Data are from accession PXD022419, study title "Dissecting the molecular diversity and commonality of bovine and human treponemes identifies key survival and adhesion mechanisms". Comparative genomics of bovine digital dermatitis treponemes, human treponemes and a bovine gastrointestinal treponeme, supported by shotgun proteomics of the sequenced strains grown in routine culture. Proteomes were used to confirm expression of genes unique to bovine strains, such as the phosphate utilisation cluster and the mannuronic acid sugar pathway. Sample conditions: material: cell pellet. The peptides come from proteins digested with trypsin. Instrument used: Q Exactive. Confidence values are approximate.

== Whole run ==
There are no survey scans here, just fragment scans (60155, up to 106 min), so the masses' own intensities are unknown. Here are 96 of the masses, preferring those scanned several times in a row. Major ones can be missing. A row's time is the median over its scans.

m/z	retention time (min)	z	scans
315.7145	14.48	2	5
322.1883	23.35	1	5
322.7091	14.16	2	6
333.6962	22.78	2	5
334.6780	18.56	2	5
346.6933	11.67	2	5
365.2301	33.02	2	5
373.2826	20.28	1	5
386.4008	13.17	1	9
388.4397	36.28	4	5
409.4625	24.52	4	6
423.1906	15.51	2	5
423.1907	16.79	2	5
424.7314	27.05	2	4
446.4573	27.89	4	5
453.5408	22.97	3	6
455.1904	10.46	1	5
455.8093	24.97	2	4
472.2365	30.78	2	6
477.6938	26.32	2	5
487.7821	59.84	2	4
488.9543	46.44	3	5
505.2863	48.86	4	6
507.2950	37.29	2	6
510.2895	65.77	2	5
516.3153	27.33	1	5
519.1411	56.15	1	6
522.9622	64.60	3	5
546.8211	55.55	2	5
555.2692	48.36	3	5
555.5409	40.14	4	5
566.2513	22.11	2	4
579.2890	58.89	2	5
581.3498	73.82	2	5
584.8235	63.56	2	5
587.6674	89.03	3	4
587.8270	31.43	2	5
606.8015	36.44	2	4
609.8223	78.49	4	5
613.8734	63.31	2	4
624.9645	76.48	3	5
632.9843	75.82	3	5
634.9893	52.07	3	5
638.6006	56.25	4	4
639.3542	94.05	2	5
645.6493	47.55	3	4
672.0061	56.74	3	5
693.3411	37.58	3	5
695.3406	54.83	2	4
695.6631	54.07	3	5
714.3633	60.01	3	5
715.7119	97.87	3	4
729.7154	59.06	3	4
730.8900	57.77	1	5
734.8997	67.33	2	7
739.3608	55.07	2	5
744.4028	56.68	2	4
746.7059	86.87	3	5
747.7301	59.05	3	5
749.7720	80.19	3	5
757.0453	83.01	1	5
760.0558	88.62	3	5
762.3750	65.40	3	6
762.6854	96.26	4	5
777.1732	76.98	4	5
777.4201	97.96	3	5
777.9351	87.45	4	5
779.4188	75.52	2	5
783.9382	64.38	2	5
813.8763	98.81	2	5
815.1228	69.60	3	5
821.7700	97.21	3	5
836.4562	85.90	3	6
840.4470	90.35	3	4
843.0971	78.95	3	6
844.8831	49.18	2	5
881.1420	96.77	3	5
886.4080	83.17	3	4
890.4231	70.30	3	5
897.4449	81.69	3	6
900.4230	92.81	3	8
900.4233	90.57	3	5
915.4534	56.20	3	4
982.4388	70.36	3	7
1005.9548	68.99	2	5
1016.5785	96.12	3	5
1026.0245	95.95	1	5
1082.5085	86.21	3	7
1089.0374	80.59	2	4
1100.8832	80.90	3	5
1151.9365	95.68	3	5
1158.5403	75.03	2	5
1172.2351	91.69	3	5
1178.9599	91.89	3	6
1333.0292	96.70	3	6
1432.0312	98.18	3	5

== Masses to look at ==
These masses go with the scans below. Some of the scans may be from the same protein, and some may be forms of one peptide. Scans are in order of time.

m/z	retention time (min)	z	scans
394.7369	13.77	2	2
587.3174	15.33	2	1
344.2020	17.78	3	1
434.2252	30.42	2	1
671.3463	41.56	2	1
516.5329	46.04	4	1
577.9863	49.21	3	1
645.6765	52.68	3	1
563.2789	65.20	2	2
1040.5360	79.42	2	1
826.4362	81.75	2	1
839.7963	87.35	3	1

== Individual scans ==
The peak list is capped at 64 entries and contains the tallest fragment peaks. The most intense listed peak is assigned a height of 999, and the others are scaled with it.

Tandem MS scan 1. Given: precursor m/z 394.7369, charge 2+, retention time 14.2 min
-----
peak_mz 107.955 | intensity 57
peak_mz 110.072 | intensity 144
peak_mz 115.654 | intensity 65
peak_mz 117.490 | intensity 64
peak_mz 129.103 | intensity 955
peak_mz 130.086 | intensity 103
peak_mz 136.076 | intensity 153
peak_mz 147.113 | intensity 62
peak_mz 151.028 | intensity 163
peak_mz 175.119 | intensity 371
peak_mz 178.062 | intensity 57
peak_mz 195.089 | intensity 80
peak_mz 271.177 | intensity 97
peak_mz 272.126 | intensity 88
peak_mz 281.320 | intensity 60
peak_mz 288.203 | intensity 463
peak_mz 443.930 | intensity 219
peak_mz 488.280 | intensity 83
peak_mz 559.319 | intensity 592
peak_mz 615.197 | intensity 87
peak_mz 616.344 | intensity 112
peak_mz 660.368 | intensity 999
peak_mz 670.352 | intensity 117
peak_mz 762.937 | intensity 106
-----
Interpretation: KTAAELR (99%)
Source protein: Flagellar protein FliL (fliL, Q56333, Treponema phagedenis)
Fragment assignments: y1 (175.119) | y2 (288.203) | y4 (488.280) | y5 (559.319) | y6 (660.368) | y2-NH3 (271.177) | int AAE (272.126)

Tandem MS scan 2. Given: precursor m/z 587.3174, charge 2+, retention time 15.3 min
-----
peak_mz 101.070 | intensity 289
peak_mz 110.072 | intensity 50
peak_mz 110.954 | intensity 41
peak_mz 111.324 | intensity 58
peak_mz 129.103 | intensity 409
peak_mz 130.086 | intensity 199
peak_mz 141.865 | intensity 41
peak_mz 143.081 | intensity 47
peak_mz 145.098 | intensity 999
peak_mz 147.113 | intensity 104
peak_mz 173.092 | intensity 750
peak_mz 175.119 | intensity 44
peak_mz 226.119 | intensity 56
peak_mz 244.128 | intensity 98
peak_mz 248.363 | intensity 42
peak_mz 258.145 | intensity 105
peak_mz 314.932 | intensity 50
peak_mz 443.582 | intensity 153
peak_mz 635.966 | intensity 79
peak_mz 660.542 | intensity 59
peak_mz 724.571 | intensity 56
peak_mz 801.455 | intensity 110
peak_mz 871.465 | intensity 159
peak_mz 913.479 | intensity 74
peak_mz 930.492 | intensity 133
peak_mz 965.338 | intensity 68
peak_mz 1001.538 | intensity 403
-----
Interpretation: TAAELRQEQK (90%)
Source protein: Flagellar protein FliL (fliL, Q56333, Treponema phagedenis)
Fragment assignments: y1 (147.113) | y6 (801.455) | y7 (930.492) | y8 (1001.538) | b2 (173.092) | b3 (244.128) | y1-H2O (129.103) | y1-NH3 (130.086) | y2-NH3 (258.145) | y7-NH3 (913.479) | b3-H2O (226.119) | a2 (145.098) | int AA (143.081) | imm(Q) (101.070)

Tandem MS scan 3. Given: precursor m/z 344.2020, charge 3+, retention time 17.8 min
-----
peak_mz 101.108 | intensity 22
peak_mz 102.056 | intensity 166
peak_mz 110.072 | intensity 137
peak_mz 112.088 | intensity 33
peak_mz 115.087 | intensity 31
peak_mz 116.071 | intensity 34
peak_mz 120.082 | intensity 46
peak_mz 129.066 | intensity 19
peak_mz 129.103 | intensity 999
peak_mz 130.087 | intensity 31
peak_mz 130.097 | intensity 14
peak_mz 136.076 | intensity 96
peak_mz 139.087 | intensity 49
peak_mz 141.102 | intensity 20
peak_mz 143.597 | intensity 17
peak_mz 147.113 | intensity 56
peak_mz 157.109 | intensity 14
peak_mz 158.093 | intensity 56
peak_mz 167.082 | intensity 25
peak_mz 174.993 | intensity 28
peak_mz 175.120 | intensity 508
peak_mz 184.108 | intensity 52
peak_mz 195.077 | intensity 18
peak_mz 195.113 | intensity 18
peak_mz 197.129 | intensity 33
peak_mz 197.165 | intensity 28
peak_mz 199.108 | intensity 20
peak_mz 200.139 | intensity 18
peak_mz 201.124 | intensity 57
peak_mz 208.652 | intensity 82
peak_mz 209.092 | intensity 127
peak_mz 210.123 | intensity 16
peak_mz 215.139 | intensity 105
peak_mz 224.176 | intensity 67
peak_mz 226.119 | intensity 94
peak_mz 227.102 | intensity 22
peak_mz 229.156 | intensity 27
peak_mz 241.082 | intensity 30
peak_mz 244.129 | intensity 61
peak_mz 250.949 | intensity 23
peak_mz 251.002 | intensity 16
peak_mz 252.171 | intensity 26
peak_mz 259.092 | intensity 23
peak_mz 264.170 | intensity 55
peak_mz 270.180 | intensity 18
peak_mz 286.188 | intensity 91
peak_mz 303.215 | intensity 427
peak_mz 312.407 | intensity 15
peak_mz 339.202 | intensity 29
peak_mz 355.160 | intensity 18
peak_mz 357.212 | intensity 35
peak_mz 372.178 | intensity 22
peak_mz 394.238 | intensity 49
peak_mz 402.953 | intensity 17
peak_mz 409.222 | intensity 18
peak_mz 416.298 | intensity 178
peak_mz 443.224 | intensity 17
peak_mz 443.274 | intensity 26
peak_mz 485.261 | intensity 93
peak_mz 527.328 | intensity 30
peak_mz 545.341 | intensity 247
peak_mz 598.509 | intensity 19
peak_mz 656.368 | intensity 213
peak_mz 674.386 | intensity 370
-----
Interpretation: DKIEEIKR (98%)
Source protein: UvrABC system protein B (uvrB, A0A0B7GWA5, Treponema phagedenis)
Fragment assignments: y1 (175.120) | y2 (303.215) | y3 (416.298) | y3^2+ (208.652) | y4 (545.341) | y5 (674.386) | y6^2+ (394.238) | b2 (244.129) | b3 (357.212) | y1-H2O (157.109) | y1-NH3 (158.093) | y2-NH3 (286.188) | y2-NH3^2+ (143.597) | y3-NH3^2+ (200.139) | y4-H2O (527.328) | y4-H2O^2+ (264.170) | y5-H2O (656.368) | b2-H2O (226.119) | b2-NH3 (227.102) | b3-H2O (339.202) | int EE-H2O (241.082) | int EE (259.092) | int IEE (372.178) | int IEEI (485.261) | imm(K) (101.108) | imm(E) (102.056) | imm(R-NH3) (112.088)

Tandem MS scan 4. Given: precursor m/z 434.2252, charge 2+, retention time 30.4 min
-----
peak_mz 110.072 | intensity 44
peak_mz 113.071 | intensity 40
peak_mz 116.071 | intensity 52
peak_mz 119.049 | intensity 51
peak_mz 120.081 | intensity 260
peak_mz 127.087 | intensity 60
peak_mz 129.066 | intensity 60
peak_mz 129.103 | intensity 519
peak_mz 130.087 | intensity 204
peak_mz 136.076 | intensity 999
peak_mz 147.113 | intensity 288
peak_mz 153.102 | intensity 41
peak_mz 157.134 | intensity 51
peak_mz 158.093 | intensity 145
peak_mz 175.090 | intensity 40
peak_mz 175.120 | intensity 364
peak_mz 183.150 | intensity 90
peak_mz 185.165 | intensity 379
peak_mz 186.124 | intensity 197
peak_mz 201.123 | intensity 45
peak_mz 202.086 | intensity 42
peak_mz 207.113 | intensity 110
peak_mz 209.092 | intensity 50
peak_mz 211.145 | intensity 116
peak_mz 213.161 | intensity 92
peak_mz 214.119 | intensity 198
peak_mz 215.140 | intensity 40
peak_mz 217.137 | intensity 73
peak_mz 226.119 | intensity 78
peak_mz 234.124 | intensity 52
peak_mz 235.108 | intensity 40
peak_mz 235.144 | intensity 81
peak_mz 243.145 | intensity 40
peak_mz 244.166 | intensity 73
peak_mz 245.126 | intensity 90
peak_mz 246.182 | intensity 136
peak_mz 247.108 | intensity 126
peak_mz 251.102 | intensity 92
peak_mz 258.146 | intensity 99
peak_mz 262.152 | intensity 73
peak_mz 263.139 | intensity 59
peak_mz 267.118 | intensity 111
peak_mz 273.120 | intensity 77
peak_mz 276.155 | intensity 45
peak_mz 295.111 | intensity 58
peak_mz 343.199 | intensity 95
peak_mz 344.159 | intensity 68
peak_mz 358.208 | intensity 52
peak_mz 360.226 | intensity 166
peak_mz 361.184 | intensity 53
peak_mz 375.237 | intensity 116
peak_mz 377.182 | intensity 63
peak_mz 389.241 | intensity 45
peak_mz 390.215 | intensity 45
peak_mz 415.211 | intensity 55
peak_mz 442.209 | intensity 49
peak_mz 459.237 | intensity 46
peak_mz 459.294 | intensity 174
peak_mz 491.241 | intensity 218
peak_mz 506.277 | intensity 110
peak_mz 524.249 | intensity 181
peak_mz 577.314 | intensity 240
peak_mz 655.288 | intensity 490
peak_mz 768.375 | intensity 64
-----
Interpretation: VIMYADR (99%)
Source protein: UvrABC system protein B (uvrB, A0A0B7GWA5, Treponema phagedenis)
Fragment assignments: y1 (175.120) | y3 (361.184) | y4 (524.249) | y5 (655.288) | y6 (768.375) | b2 (213.161) | y1-NH3 (158.093) | y2-NH3 (273.120) | y3-NH3 (344.159) | a2 (185.165) | imm(Y) (136.076)

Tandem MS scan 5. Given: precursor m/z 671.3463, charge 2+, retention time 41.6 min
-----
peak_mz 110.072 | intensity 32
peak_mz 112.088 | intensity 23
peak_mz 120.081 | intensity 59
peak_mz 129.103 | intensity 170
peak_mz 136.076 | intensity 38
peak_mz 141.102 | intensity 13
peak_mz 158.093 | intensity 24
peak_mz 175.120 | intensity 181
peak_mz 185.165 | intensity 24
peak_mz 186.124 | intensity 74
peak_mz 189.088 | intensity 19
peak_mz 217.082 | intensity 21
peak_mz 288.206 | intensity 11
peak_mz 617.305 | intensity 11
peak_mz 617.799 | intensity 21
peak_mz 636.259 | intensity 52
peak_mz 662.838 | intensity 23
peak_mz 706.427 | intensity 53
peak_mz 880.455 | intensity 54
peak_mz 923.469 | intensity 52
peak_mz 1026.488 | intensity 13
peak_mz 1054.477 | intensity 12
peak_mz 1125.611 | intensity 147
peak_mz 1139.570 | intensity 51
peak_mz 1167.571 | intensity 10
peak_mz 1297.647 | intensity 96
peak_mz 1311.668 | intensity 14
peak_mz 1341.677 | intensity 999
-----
Interpretation: SLFEQNFTSLR (20%); or DREYVDYIIR (20%)
Source protein: Exodeoxyribonuclease 7 large subunit (xseA, A0AA87NM22, Treponema medium), if the peptide is right
Fragment assignments under the best match: y1 (175.120) | y2 (288.206) | b9 (1054.477) | b10 (1167.571) | y1-NH3 (158.093) | a9 (1026.488) | a10 (1139.570) | precursor-NH3^2+ (662.838) | precursor (1341.677) | imm(R-NH3) (112.088) | imm(F) (120.081)

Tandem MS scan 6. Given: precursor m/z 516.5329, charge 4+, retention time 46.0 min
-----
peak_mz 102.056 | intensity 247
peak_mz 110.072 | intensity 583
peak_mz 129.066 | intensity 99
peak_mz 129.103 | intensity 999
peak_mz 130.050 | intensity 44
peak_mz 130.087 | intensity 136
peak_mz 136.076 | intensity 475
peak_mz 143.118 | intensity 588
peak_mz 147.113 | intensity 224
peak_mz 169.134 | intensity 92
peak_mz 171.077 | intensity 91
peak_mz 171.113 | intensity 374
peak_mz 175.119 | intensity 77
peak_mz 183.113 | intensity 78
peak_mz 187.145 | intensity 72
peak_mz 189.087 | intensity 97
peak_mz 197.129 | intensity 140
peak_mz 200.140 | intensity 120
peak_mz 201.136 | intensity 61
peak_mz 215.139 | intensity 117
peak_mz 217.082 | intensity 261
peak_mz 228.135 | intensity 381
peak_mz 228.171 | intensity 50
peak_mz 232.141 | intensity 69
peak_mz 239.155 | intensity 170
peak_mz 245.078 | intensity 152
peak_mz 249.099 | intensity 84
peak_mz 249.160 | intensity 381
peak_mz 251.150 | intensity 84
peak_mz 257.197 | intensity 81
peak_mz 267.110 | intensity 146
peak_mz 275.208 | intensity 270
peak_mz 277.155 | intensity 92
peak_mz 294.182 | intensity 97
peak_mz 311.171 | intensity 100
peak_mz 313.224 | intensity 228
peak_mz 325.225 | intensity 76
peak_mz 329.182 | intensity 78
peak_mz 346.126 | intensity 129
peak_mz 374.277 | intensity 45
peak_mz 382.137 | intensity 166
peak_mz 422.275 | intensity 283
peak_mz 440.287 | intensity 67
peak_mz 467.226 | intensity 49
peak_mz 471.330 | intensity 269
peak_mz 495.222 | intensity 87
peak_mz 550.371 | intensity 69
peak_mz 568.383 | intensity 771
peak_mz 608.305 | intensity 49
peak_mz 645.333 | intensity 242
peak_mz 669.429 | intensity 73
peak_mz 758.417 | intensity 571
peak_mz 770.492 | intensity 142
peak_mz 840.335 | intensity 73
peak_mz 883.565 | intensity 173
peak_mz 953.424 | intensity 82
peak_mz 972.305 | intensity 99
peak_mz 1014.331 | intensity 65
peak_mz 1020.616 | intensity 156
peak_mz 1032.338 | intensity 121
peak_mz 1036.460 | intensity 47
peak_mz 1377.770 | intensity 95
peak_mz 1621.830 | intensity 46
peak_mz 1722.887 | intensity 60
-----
Interpretation: IGGITDELDEHLTTPPVKK (99%)
Source protein: Flagellar protein FliL (fliL, Q56333, Treponema phagedenis)
Fragment assignments: y1 (147.113) | y2 (275.208) | y3 (374.277) | y4 (471.330) | y5 (568.383) | y6 (669.429) | y8 (883.565) | y9 (1020.616) | y12 (1377.770) | y14 (1621.830) | y15 (1722.887) | b2 (171.113) | b3 (228.135) | y1-H2O (129.103) | y1-NH3 (130.087) | y2-H2O (257.197) | a2 (143.118) | a3 (200.140) | int PPV (294.182) | int PVK (325.225) | int GGIT (329.182) | int TDE (346.126) | int DEH (382.137) | int PPVK (422.275) | int LDEH (495.222) | imm(E) (102.056) | imm(H) (110.072)

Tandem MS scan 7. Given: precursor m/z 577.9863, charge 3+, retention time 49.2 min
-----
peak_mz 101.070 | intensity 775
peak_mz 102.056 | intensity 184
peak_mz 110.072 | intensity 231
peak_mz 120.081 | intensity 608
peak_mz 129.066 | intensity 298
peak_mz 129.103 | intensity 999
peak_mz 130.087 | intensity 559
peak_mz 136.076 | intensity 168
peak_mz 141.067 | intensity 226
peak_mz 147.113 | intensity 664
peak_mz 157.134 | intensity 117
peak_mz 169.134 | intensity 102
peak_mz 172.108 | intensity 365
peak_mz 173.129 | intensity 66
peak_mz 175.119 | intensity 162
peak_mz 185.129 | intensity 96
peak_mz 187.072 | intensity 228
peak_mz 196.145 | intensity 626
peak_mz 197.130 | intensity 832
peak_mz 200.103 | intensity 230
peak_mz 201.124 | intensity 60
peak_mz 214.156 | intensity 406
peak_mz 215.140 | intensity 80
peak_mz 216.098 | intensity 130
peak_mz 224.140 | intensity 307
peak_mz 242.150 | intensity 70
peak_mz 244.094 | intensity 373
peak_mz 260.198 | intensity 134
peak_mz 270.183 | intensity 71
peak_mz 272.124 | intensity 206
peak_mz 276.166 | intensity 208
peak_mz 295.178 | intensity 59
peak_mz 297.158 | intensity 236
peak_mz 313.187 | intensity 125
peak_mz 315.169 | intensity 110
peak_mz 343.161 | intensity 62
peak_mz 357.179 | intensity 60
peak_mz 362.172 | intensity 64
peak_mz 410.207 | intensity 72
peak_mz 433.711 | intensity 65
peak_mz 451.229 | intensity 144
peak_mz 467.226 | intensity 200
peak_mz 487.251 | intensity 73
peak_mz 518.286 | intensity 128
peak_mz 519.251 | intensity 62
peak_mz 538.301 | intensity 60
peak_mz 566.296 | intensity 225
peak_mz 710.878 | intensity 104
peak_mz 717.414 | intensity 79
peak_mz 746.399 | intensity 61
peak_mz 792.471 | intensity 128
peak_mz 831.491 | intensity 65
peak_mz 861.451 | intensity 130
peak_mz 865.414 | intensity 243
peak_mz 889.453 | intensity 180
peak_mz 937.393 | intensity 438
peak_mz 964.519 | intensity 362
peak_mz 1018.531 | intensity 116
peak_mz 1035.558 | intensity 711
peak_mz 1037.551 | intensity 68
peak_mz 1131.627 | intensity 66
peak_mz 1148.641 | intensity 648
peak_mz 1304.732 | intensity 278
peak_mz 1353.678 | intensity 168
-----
Interpretation: QLADGVLAGDRFQTLK (99%)
Source protein: UvrABC system protein B (uvrB, A0A0B7GWA5, Treponema phagedenis)
Fragment assignments: y1 (147.113) | y2 (260.198) | y6 (792.471) | y8 (964.519) | y9 (1035.558) | y9^2+ (518.286) | y10 (1148.641) | y12 (1304.732) | b2 (242.150) | b3 (313.187) | y1-H2O (129.103) | y1-NH3 (130.087) | y9-NH3 (1018.531) | y10-NH3 (1131.627) | b2-H2O (224.140) | b3-H2O (295.178) | b4-H2O (410.207) | b5-H2O (467.226) | b6-H2O (566.296) | b13-H2O (1353.678) | a1 (101.070) | a2 (214.156) | int AG (129.066) | int LA-CO (157.134) | int LA (185.129) | int AD (187.072) | int TL-H2O (197.130) | int TL (215.140) | int ADG (244.094) | int GVL (270.183) | int DGV (272.124) | int ADGV (343.161) | int LADG (357.179) | imm(F) (120.081)

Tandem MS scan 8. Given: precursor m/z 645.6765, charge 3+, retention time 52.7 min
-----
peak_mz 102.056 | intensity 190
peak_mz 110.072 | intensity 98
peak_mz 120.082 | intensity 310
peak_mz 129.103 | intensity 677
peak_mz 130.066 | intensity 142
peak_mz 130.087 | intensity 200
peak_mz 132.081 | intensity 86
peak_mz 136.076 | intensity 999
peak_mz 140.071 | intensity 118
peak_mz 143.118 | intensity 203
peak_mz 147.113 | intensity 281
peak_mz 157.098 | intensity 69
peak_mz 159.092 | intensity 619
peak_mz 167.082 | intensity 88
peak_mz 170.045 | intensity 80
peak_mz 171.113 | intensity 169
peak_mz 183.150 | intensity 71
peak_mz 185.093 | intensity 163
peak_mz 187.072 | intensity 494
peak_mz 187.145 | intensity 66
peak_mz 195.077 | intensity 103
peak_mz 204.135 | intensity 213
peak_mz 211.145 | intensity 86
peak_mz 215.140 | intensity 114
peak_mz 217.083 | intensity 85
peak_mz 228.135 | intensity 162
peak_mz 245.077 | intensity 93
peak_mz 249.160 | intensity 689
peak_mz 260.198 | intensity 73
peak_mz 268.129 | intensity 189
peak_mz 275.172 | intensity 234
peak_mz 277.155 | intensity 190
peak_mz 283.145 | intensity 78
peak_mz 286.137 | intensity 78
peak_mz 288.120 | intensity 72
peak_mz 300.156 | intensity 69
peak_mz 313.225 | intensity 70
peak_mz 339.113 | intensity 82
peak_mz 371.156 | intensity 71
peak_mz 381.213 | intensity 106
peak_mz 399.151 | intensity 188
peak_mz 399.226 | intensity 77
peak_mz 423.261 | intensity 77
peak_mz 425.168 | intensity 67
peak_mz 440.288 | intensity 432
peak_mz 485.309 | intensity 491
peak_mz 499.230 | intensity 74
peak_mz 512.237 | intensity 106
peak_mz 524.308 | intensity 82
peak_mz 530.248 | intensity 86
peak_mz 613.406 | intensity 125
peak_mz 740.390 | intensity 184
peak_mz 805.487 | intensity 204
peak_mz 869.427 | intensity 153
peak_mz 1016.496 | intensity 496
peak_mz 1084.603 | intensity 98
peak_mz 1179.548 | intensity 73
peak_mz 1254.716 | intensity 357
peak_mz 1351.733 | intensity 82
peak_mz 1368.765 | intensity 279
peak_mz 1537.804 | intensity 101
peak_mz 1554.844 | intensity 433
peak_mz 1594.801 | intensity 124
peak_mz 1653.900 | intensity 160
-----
Compared with scan 6, this peptide measures about 128.09 Da lighter. Recurring here: that scan's b2, b3 and y1. Moved by the same mass: scan 6's y5 to 440.288 (y4 here), y15 to 1594.801 (y14 here).
Interpretation: IGGITDELDEHLTTPPVK (90%)
Source protein: Flagellar protein FliL (fliL, Q56333, Treponema phagedenis)
Fragment assignments: y1 (147.113) | y4 (440.288) | y14 (1594.801) | b2 (171.113) | b3 (228.135) | y1-H2O (129.103) | y1-NH3 (130.087) | y4-NH3 (423.261) | y5-NH3 (524.308) | a2 (143.118) | imm(E) (102.056) | imm(H) (110.072)
Probable second peptide in the scan: ETGELPSTLVWNGLDNNKKPLAGK (4+, m/z 646.10): y2 (204.135) | y3 (275.172) | b3 (288.120) | y5 (485.309) | b5 (530.248) | y6 (613.406) | y12 (1254.716) | y13 (1368.765) | y14 (1554.844)

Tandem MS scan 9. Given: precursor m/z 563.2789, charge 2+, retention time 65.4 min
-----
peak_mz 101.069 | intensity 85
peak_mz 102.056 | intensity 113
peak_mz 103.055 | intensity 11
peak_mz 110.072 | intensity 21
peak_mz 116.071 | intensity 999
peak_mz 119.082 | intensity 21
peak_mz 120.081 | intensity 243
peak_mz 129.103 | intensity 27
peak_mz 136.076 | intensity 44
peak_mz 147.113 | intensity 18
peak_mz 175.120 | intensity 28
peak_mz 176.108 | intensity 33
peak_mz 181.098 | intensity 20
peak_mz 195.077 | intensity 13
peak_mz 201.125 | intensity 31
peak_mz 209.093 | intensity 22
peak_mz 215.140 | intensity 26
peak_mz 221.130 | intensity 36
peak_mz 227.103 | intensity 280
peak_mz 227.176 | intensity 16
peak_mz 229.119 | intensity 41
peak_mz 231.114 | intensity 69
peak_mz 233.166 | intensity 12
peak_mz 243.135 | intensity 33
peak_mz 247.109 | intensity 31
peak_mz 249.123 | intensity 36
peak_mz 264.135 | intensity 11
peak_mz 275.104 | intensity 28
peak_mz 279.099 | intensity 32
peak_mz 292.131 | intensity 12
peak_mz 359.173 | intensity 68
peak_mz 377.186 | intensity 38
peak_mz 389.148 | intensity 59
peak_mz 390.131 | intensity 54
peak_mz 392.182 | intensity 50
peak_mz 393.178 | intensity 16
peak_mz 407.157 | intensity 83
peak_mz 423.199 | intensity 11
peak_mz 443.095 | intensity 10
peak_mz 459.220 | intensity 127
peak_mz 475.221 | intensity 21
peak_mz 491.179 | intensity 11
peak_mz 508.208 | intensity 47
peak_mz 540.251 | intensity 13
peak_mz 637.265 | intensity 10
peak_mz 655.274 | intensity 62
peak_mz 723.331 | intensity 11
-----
Interpretation: FTQYDILEP (98%)
Source protein: Flagellar protein FliL (fliL, Q56333, Treponema phagedenis)
Fragment assignments: y1 (116.071) | b2 (249.123) | b3 (377.186) | b4 (540.251) | b5 (655.274) | y2-H2O (227.103) | b2-H2O (231.114) | b3-H2O (359.173) | b5-H2O (637.265) | a2 (221.130) | int DI-CO (201.125) | int LE-CO (215.140) | int IL (227.176) | int DI (229.119) | int LE (243.135) | int QY-CO (264.135) | int YD (279.099) | int QY (292.131) | int YDI (392.182) | int TQY (393.178) | int QYD (407.157) | int TQYD (508.208) | imm(E) (102.056) | imm(F) (120.081) | imm(Y) (136.076)

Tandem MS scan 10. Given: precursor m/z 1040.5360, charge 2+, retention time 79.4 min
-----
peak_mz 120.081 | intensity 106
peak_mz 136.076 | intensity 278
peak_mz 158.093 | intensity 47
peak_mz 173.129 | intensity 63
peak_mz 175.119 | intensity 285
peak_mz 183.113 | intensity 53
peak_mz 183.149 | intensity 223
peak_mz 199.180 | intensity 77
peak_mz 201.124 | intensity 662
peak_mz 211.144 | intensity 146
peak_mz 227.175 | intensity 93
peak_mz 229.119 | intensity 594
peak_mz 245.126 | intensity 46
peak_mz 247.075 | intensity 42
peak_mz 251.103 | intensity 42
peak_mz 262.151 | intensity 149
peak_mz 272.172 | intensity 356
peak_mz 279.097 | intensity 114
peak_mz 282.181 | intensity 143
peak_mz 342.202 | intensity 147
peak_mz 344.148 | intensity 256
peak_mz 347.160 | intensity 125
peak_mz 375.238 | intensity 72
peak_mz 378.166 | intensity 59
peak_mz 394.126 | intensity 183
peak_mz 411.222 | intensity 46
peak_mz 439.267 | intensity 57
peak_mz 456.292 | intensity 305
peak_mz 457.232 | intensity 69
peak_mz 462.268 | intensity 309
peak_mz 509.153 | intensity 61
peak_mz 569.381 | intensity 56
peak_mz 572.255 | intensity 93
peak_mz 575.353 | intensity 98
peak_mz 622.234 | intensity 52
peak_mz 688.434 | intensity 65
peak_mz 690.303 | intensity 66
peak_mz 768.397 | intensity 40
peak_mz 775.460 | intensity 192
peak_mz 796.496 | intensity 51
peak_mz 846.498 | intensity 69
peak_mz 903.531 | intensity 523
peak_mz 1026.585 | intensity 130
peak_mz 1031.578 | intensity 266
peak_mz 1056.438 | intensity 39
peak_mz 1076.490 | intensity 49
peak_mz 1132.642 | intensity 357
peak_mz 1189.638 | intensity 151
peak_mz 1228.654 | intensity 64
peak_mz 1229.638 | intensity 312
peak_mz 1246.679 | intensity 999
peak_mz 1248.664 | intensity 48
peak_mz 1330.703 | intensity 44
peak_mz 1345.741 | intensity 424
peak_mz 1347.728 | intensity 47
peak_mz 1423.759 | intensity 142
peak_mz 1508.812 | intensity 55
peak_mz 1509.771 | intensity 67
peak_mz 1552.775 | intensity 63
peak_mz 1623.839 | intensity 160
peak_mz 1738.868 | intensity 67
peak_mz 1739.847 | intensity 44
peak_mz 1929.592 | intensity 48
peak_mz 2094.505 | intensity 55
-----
Interpretation: DMPIAESFYTENLLPAIR (90%)
Source protein: PHP domain protein (FUT82_12815, A0A0B7GZX9, Treponema phagedenis)
Fragment assignments: y1 (175.119) | y4 (456.292) | y5 (569.381) | y7 (796.496) | y9 (1026.585) | y10 (1189.638) | y12 (1423.759) | y13 (1552.775) | y14 (1623.839) | b2 (247.075) | y1-NH3 (158.093) | y4-NH3 (439.267) | y13-NH3^2+ (768.397) | imm(F) (120.081) | imm(Y) (136.076)

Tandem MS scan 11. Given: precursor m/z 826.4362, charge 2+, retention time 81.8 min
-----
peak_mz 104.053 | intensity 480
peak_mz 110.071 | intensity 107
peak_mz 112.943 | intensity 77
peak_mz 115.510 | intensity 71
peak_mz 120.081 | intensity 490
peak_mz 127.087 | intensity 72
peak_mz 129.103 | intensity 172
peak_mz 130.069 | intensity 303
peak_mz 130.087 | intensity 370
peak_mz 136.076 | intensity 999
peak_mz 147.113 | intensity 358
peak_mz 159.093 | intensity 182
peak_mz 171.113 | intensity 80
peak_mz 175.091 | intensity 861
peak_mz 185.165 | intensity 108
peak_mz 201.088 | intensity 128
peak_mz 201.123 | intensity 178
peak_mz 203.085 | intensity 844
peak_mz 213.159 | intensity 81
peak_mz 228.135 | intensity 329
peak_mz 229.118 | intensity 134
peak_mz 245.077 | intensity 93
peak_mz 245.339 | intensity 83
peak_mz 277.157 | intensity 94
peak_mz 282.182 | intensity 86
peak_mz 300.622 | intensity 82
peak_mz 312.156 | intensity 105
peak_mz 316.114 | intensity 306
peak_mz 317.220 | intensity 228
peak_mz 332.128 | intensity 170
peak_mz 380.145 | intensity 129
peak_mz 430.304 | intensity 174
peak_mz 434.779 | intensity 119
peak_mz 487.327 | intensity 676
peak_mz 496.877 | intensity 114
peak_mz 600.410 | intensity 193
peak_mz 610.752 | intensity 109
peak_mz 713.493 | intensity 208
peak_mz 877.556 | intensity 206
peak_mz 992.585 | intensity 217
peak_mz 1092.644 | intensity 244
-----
Interpretation: MAEDLTDYLLGLGLK (99%)
Source protein: UvrABC system protein B (uvrB, A0A0B7GWA5, Treponema phagedenis)
Fragment assignments: y1 (147.113) | y3 (317.220) | y4 (430.304) | y5 (487.327) | y6 (600.410) | y7 (713.493) | b2 (203.085) | b3 (332.128) | y1-H2O (129.103) | y1-NH3 (130.087) | a2 (175.091) | int LG (171.113) | int AE (201.088) | int DL-CO (201.123) | int GLG (228.135) | int DL (229.118) | int ED (245.077) | int YL (277.157) | int AED (316.114) | int TDY (380.145) | imm(M) (104.053) | imm(Y) (136.076)

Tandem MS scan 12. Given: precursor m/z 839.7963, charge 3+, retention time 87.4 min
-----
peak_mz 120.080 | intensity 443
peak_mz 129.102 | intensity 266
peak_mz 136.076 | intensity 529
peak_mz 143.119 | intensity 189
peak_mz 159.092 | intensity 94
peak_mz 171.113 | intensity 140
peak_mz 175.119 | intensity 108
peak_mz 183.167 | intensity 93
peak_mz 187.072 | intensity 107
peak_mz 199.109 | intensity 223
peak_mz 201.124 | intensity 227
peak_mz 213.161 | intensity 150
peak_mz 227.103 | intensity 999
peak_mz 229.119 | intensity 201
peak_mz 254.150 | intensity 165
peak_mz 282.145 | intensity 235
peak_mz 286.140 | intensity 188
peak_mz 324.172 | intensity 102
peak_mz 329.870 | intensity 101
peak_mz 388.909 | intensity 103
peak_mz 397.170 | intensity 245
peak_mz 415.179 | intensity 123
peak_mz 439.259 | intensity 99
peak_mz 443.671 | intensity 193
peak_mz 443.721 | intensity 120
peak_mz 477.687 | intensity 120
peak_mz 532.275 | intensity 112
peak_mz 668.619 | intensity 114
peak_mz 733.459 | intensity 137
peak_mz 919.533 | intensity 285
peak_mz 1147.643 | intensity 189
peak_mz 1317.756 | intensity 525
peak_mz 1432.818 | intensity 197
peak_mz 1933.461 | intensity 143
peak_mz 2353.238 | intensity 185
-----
Interpretation: EGIDLPEVSFIGILDADKIGFLR (90%)
Source protein: UvrABC system protein B (uvrB, A0A0B7GWA5, Treponema phagedenis)
Fragment assignments: y1 (175.119) | y6 (733.459) | y8 (919.533) | y10 (1147.643) | y12 (1317.756) | b2 (187.072) | b4 (415.179) | b3-H2O (282.145) | b4-H2O (397.170) | int GID (286.140) | imm(F) (120.080)

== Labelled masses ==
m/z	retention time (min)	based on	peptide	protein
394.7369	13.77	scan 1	KTAAELR	fliL
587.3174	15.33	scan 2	TAAELRQEQK	fliL
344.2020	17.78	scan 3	DKIEEIKR	uvrB
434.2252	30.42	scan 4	VIMYADR	uvrB
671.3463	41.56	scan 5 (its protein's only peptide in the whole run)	SLFEQNFTSLR (only a guess)	xseA, if the peptide is right (rests on one peptide)
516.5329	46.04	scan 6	IGGITDELDEHLTTPPVKK	fliL
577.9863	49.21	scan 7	QLADGVLAGDRFQTLK	uvrB
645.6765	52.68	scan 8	IGGITDELDEHLTTPPVK	fliL
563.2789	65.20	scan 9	FTQYDILEP	fliL
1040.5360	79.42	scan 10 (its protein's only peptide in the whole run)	DMPIAESFYTENLLPAIR	PHP domain protein (A0A0B7GZX9) (rests on one peptide)
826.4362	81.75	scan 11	MAEDLTDYLLGLGLK	uvrB
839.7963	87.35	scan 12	EGIDLPEVSFIGILDADKIGFLR	uvrB

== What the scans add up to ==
- Scans 1, 2, 6, 8 and 9: 5 peptides of Flagellar protein FliL (fliL, Q56333, Treponema phagedenis). These scans cover residues 7-25, 138-148 and 172-180 of its 180 residues.
- Scans 3, 4, 7, 11 and 12: 5 peptides of UvrABC system protein B (uvrB, A0A0B7GWA5, Treponema phagedenis). These scans cover residues 22-37, 455-469, 505-527, 547-553 and 652-659 of its 662 residues.